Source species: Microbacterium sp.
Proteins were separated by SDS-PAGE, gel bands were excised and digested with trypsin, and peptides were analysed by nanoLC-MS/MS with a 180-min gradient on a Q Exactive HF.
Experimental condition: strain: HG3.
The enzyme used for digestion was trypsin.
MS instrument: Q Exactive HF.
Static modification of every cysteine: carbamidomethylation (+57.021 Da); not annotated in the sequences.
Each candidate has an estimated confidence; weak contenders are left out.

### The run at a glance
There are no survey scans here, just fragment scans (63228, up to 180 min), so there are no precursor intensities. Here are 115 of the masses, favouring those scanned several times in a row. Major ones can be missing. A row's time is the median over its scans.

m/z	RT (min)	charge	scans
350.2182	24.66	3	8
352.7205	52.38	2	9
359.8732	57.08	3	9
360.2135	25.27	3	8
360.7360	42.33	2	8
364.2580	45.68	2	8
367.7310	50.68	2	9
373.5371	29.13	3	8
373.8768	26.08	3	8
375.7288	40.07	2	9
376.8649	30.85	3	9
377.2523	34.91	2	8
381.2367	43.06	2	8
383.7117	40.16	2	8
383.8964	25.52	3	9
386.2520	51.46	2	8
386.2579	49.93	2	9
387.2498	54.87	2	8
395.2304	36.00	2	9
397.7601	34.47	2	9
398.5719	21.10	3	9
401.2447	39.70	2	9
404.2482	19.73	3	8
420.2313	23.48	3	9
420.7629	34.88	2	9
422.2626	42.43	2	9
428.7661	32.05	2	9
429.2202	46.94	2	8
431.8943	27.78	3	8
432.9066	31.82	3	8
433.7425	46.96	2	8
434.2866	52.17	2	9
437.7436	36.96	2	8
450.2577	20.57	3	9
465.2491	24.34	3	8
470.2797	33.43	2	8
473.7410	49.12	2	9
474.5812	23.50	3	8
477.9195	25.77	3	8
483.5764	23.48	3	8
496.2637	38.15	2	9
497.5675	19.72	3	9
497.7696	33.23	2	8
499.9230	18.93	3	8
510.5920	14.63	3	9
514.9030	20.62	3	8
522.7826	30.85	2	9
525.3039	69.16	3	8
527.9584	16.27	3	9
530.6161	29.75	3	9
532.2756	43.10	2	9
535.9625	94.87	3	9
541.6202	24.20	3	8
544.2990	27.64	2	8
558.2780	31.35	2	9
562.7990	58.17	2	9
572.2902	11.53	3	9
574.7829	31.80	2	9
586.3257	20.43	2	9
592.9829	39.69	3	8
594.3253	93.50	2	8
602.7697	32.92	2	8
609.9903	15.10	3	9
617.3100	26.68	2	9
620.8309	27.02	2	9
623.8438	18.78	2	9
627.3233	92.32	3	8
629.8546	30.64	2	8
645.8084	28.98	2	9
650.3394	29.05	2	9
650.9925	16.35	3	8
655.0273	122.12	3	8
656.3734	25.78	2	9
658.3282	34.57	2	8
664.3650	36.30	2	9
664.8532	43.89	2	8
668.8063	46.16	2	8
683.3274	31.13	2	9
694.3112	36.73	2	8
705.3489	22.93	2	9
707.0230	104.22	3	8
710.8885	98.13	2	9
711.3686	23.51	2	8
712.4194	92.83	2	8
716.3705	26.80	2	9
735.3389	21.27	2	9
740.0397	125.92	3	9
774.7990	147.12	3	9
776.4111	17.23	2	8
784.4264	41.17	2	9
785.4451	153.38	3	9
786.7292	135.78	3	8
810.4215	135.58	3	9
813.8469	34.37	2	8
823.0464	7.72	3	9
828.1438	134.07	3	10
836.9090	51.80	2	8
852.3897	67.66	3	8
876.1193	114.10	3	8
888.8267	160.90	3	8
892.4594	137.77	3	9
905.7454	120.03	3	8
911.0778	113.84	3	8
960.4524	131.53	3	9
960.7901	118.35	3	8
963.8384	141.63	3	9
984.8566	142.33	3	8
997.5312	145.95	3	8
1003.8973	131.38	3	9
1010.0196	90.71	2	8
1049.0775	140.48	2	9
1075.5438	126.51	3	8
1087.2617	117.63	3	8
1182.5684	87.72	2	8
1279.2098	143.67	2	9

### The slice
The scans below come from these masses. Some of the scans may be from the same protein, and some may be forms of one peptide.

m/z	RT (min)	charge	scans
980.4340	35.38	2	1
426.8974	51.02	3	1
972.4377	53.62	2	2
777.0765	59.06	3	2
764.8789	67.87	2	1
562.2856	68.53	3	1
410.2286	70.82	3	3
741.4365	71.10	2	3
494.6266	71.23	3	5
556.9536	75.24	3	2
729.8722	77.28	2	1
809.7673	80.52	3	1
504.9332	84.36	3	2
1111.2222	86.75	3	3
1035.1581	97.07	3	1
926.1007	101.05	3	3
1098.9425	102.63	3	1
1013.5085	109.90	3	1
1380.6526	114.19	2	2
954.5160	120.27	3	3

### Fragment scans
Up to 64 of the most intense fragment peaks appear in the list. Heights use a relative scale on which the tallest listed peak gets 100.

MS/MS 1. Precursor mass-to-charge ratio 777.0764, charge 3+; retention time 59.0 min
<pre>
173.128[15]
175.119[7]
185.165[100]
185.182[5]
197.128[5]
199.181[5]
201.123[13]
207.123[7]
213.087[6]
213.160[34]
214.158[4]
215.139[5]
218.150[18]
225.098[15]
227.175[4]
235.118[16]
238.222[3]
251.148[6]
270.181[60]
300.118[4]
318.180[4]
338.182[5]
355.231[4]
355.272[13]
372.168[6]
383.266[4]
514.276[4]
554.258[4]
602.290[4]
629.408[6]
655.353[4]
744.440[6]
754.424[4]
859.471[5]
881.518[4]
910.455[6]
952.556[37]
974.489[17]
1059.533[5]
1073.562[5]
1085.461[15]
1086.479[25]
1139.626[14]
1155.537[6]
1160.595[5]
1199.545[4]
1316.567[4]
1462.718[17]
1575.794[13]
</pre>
Identified fragments:
a(2)+: 185.165
y(2)-NH3+: 201.123
b(2)+: 213.160
y(2)+: 218.150
internal SH: 225.098
internal HL: 251.148
b(3)+: 270.181
internal GLF: 318.180
internal SHL: 338.182
a(4)+: 355.272
internal FSH: 372.168
b(4)+: 383.266
y(6)+: 629.408
y(7)+: 744.440
b(7)+: 754.424
y(8)+: 859.471
y(9)+: 974.489
y(10)+: 1073.562
y(11)+: 1160.595
y(14)+: 1462.718
y(15)+: 1575.794
Sequences that fit:
* IVGLFSHLSNTSVDDDRAALAK (99%)

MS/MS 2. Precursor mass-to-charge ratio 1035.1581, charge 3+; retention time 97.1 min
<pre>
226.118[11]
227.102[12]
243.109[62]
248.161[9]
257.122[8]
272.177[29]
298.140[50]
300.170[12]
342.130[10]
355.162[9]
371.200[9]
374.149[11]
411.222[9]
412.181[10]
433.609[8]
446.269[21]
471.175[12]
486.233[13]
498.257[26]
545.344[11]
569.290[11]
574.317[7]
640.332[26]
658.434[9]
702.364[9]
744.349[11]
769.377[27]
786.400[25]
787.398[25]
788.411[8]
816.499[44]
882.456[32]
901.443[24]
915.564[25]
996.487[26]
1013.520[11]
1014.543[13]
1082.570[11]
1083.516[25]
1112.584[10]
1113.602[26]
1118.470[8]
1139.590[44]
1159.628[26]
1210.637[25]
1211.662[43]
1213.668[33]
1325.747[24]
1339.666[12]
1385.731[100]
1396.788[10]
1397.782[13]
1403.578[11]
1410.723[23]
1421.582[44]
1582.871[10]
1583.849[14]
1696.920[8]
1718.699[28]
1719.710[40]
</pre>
Identified fragments:
y(2)+: 248.161
a(2)+: 272.177
b(2)+: 300.170
internal PQE: 355.162
y(3)+: 411.222
internal PANE: 412.181
b(4)+: 486.233
y(4)+: 498.257
y(5)+: 569.290
y(6)+: 640.332
y(7)+: 769.377
y(8)+: 882.456
b(9)+: 996.487
y(10)+: 1082.570
b(10)+: 1083.516
y(11)+: 1139.590
y(12)+: 1210.637
y(13)+: 1339.666
y(14)+: 1410.723
Sequences that fit:
* WLADPANEVSPQEANAAEAGSILEAASYTK (90%)
Looks chimeric with: NGAMLGEAIVVLNPDAADGLK (2+), giving b(3)+ 243.109, b(4)+ 374.149, y(6)+ 574.317, y(8)+ 786.400, y(12)+ 1211.662

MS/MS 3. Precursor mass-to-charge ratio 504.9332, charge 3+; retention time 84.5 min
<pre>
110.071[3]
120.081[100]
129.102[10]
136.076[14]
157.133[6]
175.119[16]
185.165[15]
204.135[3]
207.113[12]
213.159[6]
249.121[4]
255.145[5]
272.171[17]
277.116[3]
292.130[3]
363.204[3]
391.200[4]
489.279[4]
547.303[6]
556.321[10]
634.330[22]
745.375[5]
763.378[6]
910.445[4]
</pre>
Identified fragments:
imm F: 120.081
imm Y: 136.076
y(1)+: 175.119
a(2)+: 185.165
b(2)+: 213.159
internal FE-CO: 249.121
y(2)-NH3+: 255.145
y(2)+: 272.171
internal FE: 277.116
internal AYG: 292.130
internal VAYG: 391.200
y(4)+: 547.303
y(5)+: 634.330
y(6)+: 763.378
y(7)+: 910.445
Sequences that fit:
* IVAYGVFESFQPR (99%)
From: Class E sortase (F6W70_16735, A0AAD3X1D4, Microbacterium maritypicum)

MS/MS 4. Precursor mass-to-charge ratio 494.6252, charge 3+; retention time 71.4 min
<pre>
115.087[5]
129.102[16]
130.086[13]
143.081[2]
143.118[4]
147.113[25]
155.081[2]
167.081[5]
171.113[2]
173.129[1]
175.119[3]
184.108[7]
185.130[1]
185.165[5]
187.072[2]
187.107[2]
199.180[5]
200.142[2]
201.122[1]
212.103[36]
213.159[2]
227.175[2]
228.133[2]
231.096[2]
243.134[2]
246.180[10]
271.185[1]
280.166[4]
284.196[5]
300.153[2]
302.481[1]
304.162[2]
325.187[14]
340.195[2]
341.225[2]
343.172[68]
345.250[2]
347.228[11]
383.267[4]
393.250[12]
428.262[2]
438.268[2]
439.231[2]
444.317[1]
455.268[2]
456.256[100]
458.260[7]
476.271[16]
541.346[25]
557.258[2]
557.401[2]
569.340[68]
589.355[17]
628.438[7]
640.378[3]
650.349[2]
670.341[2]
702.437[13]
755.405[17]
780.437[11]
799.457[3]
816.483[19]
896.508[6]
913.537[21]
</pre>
Identified fragments:
y(1)-H2O+: 129.102
y(1)-NH3+: 130.086
y(1)+: 147.113
internal TV-CO: 173.129
internal PN-CO: 184.108
internal AD: 187.072
internal LI-CO: 199.180
internal TV: 201.122
internal PN: 212.103
internal LI: 227.175
internal NL: 228.133
internal ET: 231.096
internal IE: 243.134
y(2)+: 246.180
internal ADL: 300.153
b(6)-NH3++: 325.187
b(3)+: 343.172
y(3)+: 347.228
a(4)+: 428.262
internal LIPN: 438.268
b(4)-NH3+: 439.231
b(4)+: 456.256
y(4)-H2O+: 458.260
y(4)+: 476.271
a(5)+: 541.346
b(5)+: 569.340
y(5)+: 589.355
y(6)+: 702.437
b(7)+: 780.437
y(7)-NH3+: 799.457
y(7)+: 816.483
y(8)-NH3+: 896.508
y(8)+: 913.537
Sequences that fit:
* RADLIPNLIETVK (75%)
* RADLLPNLIETVK (15%)
I/L variants: identical fragment masses.
From: LemA family protein (F6W70_05135, A0A4Y4B5M3, Microbacterium maritypicum)

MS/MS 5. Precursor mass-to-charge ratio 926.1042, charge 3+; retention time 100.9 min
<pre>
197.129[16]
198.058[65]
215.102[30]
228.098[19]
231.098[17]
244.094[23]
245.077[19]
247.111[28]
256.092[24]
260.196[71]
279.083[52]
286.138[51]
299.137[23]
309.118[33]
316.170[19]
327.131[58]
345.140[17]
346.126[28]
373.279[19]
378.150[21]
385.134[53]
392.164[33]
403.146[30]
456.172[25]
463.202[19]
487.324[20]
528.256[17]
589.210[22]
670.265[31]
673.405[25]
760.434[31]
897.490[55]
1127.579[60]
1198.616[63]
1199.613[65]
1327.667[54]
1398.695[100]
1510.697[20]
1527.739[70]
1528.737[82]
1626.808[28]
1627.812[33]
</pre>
Identified fragments:
internal DV: 215.102
internal TE: 231.098
b(3)+: 244.094
internal ED: 245.077
y(2)+: 260.196
internal M[+15.9949]M: 279.083
internal DVA: 286.138
b(4)-H2O+: 327.131
b(4)+: 345.140
internal TED: 346.126
y(3)+: 373.279
internal M[+15.9949]MV: 378.150
internal IM[+15.9949]M: 392.164
internal DGTE: 403.146
b(5)-H2O+: 456.172
internal AIM[+15.9949]M: 463.202
y(4)+: 487.324
b(6)+: 589.210
b(7)-H2O+: 670.265
y(5)+: 673.405
y(6)+: 760.434
y(7)+: 897.490
y(9)+: 1127.579
y(10)+: 1198.616
y(10)+ isotope: 1199.613
y(11)+: 1327.667
y(12)+: 1398.695
y(13)-NH3+: 1510.697
y(13)+: 1527.739
y(13)+ isotope: 1528.737
y(14)+: 1626.808
y(14)+ isotope: 1627.812
Sequences that fit:
* ADGTEDVAIM[+15.9949]MVEAEATEHSWNLIK (50%)
* ADGTEDVAIMM[+15.9949]VEAEATEHSWNLIK (35%)
Same sequence; the site is what is uncertain.

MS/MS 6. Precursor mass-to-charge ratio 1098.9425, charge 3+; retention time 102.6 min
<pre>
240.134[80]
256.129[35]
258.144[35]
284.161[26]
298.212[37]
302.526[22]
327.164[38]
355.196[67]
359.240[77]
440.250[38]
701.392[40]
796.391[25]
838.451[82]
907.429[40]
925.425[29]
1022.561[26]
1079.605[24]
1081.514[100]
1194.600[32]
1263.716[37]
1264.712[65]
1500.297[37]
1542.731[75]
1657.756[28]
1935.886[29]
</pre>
Identified fragments:
internal PAS: 256.129
b(3)+: 298.212
internal PASA: 327.164
y(3)+: 359.240
internal PASAI: 440.250
y(7)+: 701.392
y(8)+: 838.451
y(12)+: 1263.716
Sequences that fit:
* ALLPASAIDIAALRPSEGGLDLQAIHGIGDIAR (60%)
Looks chimeric with: VGTFGGM[+15.9949]QIPSVAVFMDGYQLGVEKYNEDK (3+), giving b(3)+ 258.144, b(9)+ 907.429, y(7)+ 925.425, y(9)+ 1081.514, y(10)+ 1194.600, y(13)+ 1542.731, y(16)+ 1935.886

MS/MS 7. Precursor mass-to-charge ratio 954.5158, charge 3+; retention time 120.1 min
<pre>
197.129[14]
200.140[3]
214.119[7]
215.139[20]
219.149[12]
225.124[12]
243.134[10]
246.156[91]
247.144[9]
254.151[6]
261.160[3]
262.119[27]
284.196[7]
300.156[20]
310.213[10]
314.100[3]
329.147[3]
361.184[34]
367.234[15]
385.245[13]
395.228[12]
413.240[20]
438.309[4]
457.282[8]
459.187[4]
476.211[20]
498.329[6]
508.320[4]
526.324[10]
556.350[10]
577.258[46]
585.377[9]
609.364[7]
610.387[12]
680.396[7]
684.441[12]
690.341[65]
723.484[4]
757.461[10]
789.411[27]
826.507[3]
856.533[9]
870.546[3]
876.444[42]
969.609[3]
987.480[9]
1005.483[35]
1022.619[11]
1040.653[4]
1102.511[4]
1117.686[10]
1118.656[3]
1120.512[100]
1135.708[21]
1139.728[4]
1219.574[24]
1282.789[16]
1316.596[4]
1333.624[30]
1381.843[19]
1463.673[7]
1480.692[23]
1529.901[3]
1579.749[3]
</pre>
Identified fragments:
internal PV: 197.129
internal AK: 200.140
internal NV: 214.119
a(2)+: 215.139
internal FV-CO: 219.149
b(2)-H2O+: 225.124
b(2)+: 243.134
y(2)+: 246.156
internal FV: 247.144
internal IF: 261.160
internal FN: 262.119
internal LGL: 284.196
b(3)+: 300.156
internal PVI: 310.213
internal NVD: 329.147
y(3)+: 361.184
a(4)+: 385.245
b(4)-H2O+: 395.228
b(4)+: 413.240
internal KPVI: 438.309
internal PVIF: 457.282
y(4)-NH3+: 459.187
y(4)+: 476.211
a(5)+: 498.329
b(5)+: 526.324
internal PVIFV: 556.350
y(5)+: 577.258
b(6)-H2O+: 609.364
b(7)-H2O+: 680.396
y(6)+: 690.341
y(7)+: 789.411
b(8)+: 826.507
y(8)+: 876.444
y(9)-H2O+: 987.480
y(9)+: 1005.483
b(10)+: 1022.619
y(10)-H2O+: 1102.511
y(10)+: 1120.512
b(11)+: 1135.708
y(11)+: 1219.574
b(12)+: 1282.789
y(12)-NH3+: 1316.596
y(12)+: 1333.624
b(13)+: 1381.843
y(13)-NH3+: 1463.673
y(13)+: 1480.692
y(14)+: 1579.749
Sequences that fit:
* ELGLLTAKPVIFVFNVDESVLTDDAR (99%)

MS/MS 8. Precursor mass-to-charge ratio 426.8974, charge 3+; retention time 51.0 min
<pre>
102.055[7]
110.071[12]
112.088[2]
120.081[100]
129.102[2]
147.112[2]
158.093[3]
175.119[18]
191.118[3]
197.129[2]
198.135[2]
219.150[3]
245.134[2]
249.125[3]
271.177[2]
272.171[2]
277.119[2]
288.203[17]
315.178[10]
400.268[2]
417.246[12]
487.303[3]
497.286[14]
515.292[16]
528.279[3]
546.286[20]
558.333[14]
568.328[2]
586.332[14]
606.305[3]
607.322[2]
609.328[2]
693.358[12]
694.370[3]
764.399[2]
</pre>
Identified fragments:
imm E: 102.055
imm R-NH3: 112.088
imm F: 120.081
b(3)++: 158.093
y(1)+: 175.119
internal FE-CO: 249.125
y(2)-NH3+: 271.177
internal FE: 277.119
y(2)+: 288.203
b(3)+: 315.178
y(3)+: 417.246
b(5)-H2O+: 497.286
b(5)+: 515.292
y(4)-H2O+: 528.279
y(4)+: 546.286
a(6)+: 558.333
b(6)-H2O+: 568.328
b(6)+: 586.332
y(5)+: 693.358
y(6)+: 764.399
Sequences that fit:
* RSALSAFEELR (99%)

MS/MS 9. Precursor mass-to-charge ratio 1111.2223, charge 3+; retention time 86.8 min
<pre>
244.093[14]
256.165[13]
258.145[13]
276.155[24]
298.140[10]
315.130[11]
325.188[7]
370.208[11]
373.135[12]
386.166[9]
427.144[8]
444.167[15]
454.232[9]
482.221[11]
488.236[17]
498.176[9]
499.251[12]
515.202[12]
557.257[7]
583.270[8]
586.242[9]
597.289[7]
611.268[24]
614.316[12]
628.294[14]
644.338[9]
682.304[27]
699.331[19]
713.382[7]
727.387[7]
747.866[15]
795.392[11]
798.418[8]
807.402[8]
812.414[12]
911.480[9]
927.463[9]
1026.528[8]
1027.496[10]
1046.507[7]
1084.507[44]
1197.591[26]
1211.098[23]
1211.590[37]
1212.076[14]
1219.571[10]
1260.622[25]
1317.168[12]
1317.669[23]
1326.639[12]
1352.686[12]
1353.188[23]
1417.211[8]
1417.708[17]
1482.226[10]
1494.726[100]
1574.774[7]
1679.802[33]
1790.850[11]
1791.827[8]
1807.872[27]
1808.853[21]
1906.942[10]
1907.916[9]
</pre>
Identified fragments:
internal NE: 244.093
b(3)+: 256.165
y(2)-H2O+: 258.145
y(2)+: 276.155
internal PAE: 298.140
internal ANE: 315.130
b(4)+: 370.208
internal NEE: 373.135
internal AANE: 386.166
b(5)-NH3+: 482.221
y(4)+: 488.236
b(5)+: 499.251
b(6)-NH3+: 611.268
b(6)+: 628.294
y(5)+: 644.338
b(7)-NH3+: 682.304
b(7)+: 699.331
y(13)++: 747.866
b(8)-NH3+: 795.392
y(6)+: 807.402
b(8)+: 812.414
b(9)+: 911.480
y(8)+: 1027.496
y(19)++: 1046.507
y(9)+: 1084.507
y(10)+: 1197.591
y(22)++: 1211.098
y(22)++ isotope: 1211.590
y(23)++: 1260.622
y(24)++: 1317.168
y(24)++ isotope: 1317.669
y(11)+: 1326.639
y(25)++: 1352.686
y(25)++ isotope: 1353.188
y(26)++: 1417.211
y(26)++ isotope: 1417.708
y(13)+: 1494.726
y(15)+: 1679.802
y(16)-NH3+: 1790.850
y(16)+: 1807.872
y(17)+: 1906.942
Sequences that fit:
* LAANEEAIVSELNAVQGQPAEIGGYYRPDEK (99%)

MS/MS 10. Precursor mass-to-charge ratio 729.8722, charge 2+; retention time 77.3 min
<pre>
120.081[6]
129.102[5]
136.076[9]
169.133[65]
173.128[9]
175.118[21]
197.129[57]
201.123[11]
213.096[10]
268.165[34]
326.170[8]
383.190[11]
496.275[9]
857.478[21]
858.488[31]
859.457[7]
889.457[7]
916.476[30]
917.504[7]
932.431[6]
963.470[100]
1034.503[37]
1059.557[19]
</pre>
Identified fragments:
imm F: 120.081
y(1)+: 175.118
a(2)+: 201.123
internal PVA: 268.165
b(3)+: 326.170
internal DPVA: 383.190
b(5)+: 496.275
y(8)+: 963.470
y(9)+: 1034.503
Sequences that fit:
* IDPVAPGFAWTER (90%)

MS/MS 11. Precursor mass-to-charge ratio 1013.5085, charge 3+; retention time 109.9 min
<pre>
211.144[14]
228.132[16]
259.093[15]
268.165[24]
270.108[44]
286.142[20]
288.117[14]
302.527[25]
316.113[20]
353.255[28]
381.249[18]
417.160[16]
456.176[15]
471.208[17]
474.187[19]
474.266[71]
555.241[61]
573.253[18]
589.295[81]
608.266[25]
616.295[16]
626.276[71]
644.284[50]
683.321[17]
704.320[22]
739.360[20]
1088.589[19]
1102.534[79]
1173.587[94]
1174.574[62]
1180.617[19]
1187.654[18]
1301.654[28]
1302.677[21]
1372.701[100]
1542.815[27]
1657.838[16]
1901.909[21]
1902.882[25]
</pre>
Identified fragments:
internal PL: 211.144
internal GVA: 228.132
internal EE: 259.093
internal IGP: 268.165
b(3)-H2O+: 270.108
y(5)-H2O++: 286.142
b(3)+: 288.117
internal EEG: 316.113
internal IGPL: 381.249
b(4)+: 417.160
b(5)-H2O+: 456.176
b(5)+: 474.187
y(4)+: 474.266
b(6)-H2O+: 555.241
b(6)+: 573.253
y(5)+: 589.295
a(7)+: 616.295
b(7)-H2O+: 626.276
b(7)+: 644.284
internal PLIDED: 683.321
y(6)+: 704.320
b(8)-H2O+: 739.360
y(10)+: 1102.534
y(11)+: 1173.587
y(12)+: 1301.654
y(26)-H2O++: 1302.677
y(13)+: 1372.701
y(15)+: 1542.815
y(16)+: 1657.838
y(18)+: 1901.909
Sequences that fit:
* GTEEGVAIGPLIDEDAVAKAGELVDDAVER (99%)

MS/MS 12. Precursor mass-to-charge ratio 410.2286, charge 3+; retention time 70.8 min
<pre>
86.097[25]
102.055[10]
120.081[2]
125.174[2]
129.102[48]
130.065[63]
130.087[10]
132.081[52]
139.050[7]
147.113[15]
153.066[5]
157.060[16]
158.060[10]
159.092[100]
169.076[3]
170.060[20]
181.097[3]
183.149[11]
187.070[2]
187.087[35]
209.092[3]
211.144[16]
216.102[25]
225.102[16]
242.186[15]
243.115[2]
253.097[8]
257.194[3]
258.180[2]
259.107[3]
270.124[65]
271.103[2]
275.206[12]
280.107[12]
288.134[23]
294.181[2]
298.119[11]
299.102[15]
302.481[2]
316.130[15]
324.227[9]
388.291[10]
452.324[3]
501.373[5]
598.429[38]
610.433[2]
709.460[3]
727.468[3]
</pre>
Identified fragments:
imm L/I: 86.097
a(1)+: 102.055
y(1)-H2O+: 129.102
y(1)-NH3+: 130.087
y(1)+: 147.113
imm W: 159.092
y(2)-H2O+: 257.194
y(2)-NH3+: 258.180
y(2)+: 275.206
a(2)+: 288.134
b(2)-H2O+: 298.119
b(2)+: 316.130
internal PLL: 324.227
y(3)+: 388.291
internal PLLK: 452.324
y(4)+: 501.373
y(5)+: 598.429
y(6)-H2O+: 709.460
y(6)+: 727.468
Sequences that fit:
* EWWEPLLKK (98%)

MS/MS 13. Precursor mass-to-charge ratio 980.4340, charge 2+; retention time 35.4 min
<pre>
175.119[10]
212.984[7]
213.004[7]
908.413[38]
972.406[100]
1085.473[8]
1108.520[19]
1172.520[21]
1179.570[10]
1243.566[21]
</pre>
Identified fragments:
y(1)+: 175.119
y(8)-CH4SO+: 908.413
y(8)+: 972.406
y(9)+: 1085.473
y(10)-CH4SO+: 1108.520
b(12)+: 1172.520
y(11)+: 1243.566
Sequences that fit:
* LDEGSSQASLPSM[+15.9949]SSYER (90%)
From: DNA-binding protein (NMQ05_18220, A0ACD4B6Q7, Microbacterium maritypicum)

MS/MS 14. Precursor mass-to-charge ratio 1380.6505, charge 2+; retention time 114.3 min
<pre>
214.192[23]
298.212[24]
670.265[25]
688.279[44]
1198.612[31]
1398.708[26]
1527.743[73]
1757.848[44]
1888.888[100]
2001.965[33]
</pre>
Identified fragments:
b(7)-H2O+: 670.265
b(7)+: 688.279
y(10)+: 1198.612
y(12)+: 1398.708
y(13)+: 1527.743
y(15)+: 1757.848
y(16)+: 1888.888
y(17)+: 2001.965
Sequences that fit:
* ADGTEDVAIMMVEAEATEHSWNLIK (90%)

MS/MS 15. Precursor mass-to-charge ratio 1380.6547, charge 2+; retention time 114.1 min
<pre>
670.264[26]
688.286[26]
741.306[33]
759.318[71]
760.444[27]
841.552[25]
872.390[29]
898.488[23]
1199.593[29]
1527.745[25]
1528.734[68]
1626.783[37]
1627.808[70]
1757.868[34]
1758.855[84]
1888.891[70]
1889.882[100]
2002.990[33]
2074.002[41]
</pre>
Same precursor as scan 14 and at about the same time. The peaks in common include scan 14's b(7)+, y(13)+, y(15)+ and y(16)+.
Identified fragments:
b(7)-H2O+: 670.264
b(7)+: 688.286
b(8)-H2O+: 741.306
b(8)+: 759.318
y(6)+: 760.444
b(9)+: 872.390
y(21)-H2O++: 1199.593
y(13)+: 1527.745
y(14)+: 1626.783
y(15)+: 1757.868
y(16)+: 1888.891
y(16)+ isotope: 1889.882
Sequences that fit:
* ADGTEDVAIMMVEAEATEHSWNLIK (90%)

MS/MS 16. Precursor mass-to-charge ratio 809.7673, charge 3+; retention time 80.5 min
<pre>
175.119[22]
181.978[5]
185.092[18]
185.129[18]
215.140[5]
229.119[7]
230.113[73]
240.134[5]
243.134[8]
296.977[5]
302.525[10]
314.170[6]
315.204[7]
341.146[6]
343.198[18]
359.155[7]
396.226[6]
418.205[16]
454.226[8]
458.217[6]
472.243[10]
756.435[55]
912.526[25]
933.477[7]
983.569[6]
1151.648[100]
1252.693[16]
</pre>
Identified fragments:
y(1)+: 175.119
internal AI: 185.129
internal IE-CO: 215.140
internal EV: 229.119
b(3)+: 230.113
internal PAA: 240.134
internal IE: 243.134
internal AIE: 314.170
a(4)+: 315.204
b(4)+: 343.198
internal PAAGV: 396.226
y(4)+: 418.205
b(5)-H2O+: 454.226
b(5)+: 472.243
y(7)+: 756.435
y(9)+: 912.526
y(10)+: 983.569
y(12)+: 1151.648
y(13)+: 1252.693
Sequences that fit:
* SAAIEVFLADGTTPAAGVPLKAGDR (90%)

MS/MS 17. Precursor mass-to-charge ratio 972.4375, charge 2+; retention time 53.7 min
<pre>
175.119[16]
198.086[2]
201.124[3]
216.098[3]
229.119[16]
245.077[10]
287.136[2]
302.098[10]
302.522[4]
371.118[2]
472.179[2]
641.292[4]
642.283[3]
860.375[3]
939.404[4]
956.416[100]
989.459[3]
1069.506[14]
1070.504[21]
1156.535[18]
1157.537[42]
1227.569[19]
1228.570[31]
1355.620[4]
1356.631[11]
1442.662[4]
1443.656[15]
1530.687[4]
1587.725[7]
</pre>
Relative to scan 13, this peptide measures about 15.99 Da lighter. The peaks in common include that scan's y(1)+. Shifted by that mass: that scan's y(8)+ to 956.416, y(11)+ to 1227.569.
Identified fragments:
y(1)+: 175.119
internal SQ-H2O: 198.086
a(2)+: 201.124
internal SQ: 216.098
b(2)+: 229.119
internal DE: 245.077
y(2)-NH3+: 287.136
internal DEG: 302.098
y(5)+: 641.292
y(8)+: 956.416
y(9)+: 1069.506
y(10)+: 1156.535
y(11)+: 1227.569
y(12)+: 1355.620
y(13)+: 1442.662
Sequences that fit:
* LDEGSSQASLPSMSSYER (99%)
From: DNA-binding protein (NMQ05_18220, A0ACD4B6Q7, Microbacterium maritypicum)

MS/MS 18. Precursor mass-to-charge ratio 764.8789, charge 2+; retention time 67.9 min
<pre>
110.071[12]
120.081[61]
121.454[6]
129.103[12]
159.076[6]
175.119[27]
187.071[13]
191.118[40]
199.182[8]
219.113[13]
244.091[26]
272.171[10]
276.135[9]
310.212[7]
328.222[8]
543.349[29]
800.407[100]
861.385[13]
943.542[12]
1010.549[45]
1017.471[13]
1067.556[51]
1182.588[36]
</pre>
Identified fragments:
imm F: 120.081
y(1)+: 175.119
a(2)+: 191.118
b(2)+: 219.113
internal QD: 244.091
y(2)+: 272.171
internal FQ: 276.135
y(7)+: 800.407
y(9)+: 1010.549
y(10)+: 1067.556
y(11)+: 1182.588
Sequences that fit:
* AFQDGPLPSGWTPR (99%)

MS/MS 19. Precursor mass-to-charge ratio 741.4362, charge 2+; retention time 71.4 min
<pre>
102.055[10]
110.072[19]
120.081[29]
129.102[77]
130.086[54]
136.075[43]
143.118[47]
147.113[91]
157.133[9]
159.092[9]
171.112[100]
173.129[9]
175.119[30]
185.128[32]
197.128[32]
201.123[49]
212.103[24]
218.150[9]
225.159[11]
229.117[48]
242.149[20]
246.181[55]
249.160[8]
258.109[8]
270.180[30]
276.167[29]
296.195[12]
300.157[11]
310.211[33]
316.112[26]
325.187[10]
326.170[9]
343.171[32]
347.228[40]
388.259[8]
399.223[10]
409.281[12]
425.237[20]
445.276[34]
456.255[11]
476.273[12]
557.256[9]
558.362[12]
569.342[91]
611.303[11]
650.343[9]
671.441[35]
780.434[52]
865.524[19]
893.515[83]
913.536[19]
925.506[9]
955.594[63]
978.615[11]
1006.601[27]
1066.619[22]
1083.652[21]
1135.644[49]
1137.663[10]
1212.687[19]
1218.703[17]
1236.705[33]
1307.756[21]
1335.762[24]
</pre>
Identified fragments:
imm E: 102.055
y(1)-H2O+: 129.102
y(1)-NH3+: 130.086
y(1)+: 147.113
y(2)+: 246.181
internal ADL: 300.157
b(6)-NH3++: 325.187
b(3)+: 343.171
y(3)+: 347.228
b(4)+: 456.255
y(4)+: 476.273
b(5)+: 569.342
b(7)+: 780.434
a(8)+: 865.524
b(8)+: 893.515
y(8)+: 913.536
b(9)+: 1006.601
b(10)+: 1135.644
b(11)+: 1236.705
y(12)-H2O+: 1307.756
b(12)+: 1335.762
Sequences that fit:
* RADLIPNLIETVK (85%)
* RADLLPNLIETVK (15%)
I/L variants: identical fragment masses.
From: LemA family protein (F6W70_05135, A0A4Y4B5M3, Microbacterium maritypicum)
Looks chimeric with: VAVEQGGAVLLGGLAK (2+), giving b(2)+ 171.112, y(2)+ 218.150, b(3)+ 270.180, b(4)+ 399.223, y(5)+ 445.276, y(6)+ 558.362, y(7)+ 671.441, y(11)+ 955.594, y(12)+ 1083.652, y(13)+ 1212.687

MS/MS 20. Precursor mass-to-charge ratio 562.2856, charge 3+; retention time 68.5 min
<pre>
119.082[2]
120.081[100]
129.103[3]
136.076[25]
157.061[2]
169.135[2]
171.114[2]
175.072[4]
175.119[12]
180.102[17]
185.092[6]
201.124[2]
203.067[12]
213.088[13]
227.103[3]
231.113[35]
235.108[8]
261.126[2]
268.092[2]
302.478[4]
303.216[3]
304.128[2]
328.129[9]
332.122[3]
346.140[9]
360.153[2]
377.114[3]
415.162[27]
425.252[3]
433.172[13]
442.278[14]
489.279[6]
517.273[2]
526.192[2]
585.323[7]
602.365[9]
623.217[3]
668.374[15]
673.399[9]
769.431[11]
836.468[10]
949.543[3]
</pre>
Identified fragments:
y(1)-H2O+: 129.103
imm Y: 136.076
b(2)+: 261.126
y(2)+: 303.216
y(4)+: 489.279
y(5)+: 602.365
y(6)+: 673.399
y(7)+: 836.468
y(8)+: 949.543
Sequences that fit:
* LM[+15.9949]TCDVLYALADRK (99%)

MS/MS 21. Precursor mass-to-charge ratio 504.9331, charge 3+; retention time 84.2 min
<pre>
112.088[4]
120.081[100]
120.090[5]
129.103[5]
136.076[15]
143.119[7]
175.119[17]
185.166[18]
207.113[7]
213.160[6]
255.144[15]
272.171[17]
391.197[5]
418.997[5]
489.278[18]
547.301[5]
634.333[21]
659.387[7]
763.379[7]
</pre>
Same precursor as scan 3 and at about the same time. Recurring here: that scan's b(2)+, y(1)+, y(2)+, y(4)+, y(5)+ and y(6)+.
Identified fragments:
imm R-NH3: 112.088
imm F: 120.081
imm Y: 136.076
y(1)+: 175.119
a(2)+: 185.166
b(2)+: 213.160
y(2)-NH3+: 255.144
y(2)+: 272.171
internal VAYG: 391.197
y(4)+: 547.301
y(5)+: 634.333
y(6)+: 763.379
Sequences that fit:
* IVAYGVFESFQPR (99%)
From: Class E sortase (F6W70_16735, A0AAD3X1D4, Microbacterium maritypicum)

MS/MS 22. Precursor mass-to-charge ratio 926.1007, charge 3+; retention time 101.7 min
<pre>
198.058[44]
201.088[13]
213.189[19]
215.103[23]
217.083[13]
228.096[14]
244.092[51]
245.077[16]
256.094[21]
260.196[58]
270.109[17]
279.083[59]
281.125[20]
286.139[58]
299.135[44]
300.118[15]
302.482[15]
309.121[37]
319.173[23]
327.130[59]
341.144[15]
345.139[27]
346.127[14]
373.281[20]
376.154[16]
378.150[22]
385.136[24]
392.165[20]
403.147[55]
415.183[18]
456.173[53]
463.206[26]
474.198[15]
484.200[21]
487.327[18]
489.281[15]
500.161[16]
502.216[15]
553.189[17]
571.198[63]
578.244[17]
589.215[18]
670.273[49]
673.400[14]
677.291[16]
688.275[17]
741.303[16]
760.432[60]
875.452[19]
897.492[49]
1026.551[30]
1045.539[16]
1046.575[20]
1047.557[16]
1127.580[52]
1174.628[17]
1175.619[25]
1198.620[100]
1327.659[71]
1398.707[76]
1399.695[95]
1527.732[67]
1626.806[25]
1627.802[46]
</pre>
Compared with scan 15, this peptide measures about 15.99 Da heavier. Shared peaks include that scan's b(7)+, y(6)+, y(13)+ and y(14)+.
Identified fragments:
internal EA: 201.088
internal DV: 215.103
internal ED-CO: 217.083
b(3)+: 244.092
internal ED: 245.077
y(2)+: 260.196
internal M[+15.9949]M: 279.083
internal DVA: 286.139
b(4)-H2O+: 327.130
b(4)+: 345.139
y(3)+: 373.281
internal M[+15.9949]MV: 378.150
internal IM[+15.9949]M: 392.165
internal DGTE: 403.147
internal EDVA: 415.183
b(5)-H2O+: 456.173
internal AIM[+15.9949]M: 463.206
y(4)+: 487.327
b(6)-H2O+: 571.198
y(5)+: 673.400
b(7)+: 688.275
b(8)-H2O+: 741.303
y(6)+: 760.432
y(7)+: 897.492
y(9)+: 1127.580
y(10)+: 1198.620
y(11)+: 1327.659
y(12)+: 1398.707
y(13)+: 1527.732
y(14)+: 1626.806
y(14)+ isotope: 1627.802
Sequences that fit:
* ADGTEDVAIM[+15.9949]MVEAEATEHSWNLIK (50%)
* ADGTEDVAIMM[+15.9949]VEAEATEHSWNLIK (45%)
Same sequence; the site is what is uncertain.

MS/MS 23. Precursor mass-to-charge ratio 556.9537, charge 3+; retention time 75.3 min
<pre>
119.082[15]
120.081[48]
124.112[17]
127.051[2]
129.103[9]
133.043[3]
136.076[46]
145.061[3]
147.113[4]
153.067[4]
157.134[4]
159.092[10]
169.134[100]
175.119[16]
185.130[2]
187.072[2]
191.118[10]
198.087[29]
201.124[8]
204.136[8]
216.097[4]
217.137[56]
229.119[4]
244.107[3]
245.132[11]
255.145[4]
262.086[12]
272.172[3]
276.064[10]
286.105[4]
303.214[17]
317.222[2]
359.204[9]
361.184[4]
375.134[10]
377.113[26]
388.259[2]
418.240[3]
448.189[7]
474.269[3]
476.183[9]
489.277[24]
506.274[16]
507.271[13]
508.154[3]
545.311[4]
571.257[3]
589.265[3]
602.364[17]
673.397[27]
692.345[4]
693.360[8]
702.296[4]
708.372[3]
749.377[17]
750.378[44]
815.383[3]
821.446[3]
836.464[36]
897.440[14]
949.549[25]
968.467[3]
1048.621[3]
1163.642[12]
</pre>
Relative to scan 20, the neutral mass is about 16.00 Da lighter. Shared peaks include that scan's y(2)+, y(4)+, y(5)+, y(6)+, y(7)+ and y(8)+. Shifted by that mass: that scan's b(2)+ to 245.132.
Identified fragments:
y(1)-H2O+: 129.103
imm C(cam): 133.043
imm Y: 136.076
y(1)+: 147.113
a(2)+: 217.137
b(2)+: 245.132
y(2)+: 303.214
internal CDV: 375.134
internal TCD: 377.113
y(3)+: 418.240
internal TCDV: 476.183
y(4)+: 489.277
internal MTCD: 508.154
y(5)+: 602.364
y(6)+: 673.397
b(6)-H2O+: 702.296
b(7)-H2O+: 815.383
y(7)+: 836.464
y(8)+: 949.549
y(9)+: 1048.621
y(10)+: 1163.642
Sequences that fit:
* LMTCDVLYALADRK (99%)

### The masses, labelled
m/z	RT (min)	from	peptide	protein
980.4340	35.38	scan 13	LDEGSSQASLPSM[+15.9949]SSYER	DNA-binding protein (A0ACD4B6Q7)
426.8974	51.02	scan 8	RSALSAFEELR	-
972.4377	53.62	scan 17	LDEGSSQASLPSMSSYER	DNA-binding protein (A0ACD4B6Q7)
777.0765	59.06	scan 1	IVGLFSHLSNTSVDDDRAALAK	-
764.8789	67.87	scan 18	AFQDGPLPSGWTPR	-
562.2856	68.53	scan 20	LM[+15.9949]TCDVLYALADRK	-
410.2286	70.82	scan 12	EWWEPLLKK	-
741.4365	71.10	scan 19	RADLIPNLIETVK	LemA family protein (A0A4Y4B5M3)
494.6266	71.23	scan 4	RADLIPNLIETVK (I or L uncertain)	LemA family protein (A0A4Y4B5M3)
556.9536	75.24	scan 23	LMTCDVLYALADRK	-
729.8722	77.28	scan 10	IDPVAPGFAWTER	-
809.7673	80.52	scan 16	SAAIEVFLADGTTPAAGVPLKAGDR	-
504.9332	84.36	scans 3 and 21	IVAYGVFESFQPR	Class E sortase (A0AAD3X1D4)
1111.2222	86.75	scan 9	LAANEEAIVSELNAVQGQPAEIGGYYRPDEK	-
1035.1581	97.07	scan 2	WLADPANEVSPQEANAAEAGSILEAASYTK	-
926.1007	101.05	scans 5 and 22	ADGTEDVAIM[+15.9949]MVEAEATEHSWNLIK (site uncertain)	-
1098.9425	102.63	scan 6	ALLPASAIDIAALRPSEGGLDLQAIHGIGDIAR (uncertain)	-
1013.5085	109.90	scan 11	GTEEGVAIGPLIDEDAVAKAGELVDDAVER	-
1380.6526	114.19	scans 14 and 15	ADGTEDVAIMMVEAEATEHSWNLIK	-
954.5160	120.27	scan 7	ELGLLTAKPVIFVFNVDESVLTDDAR	-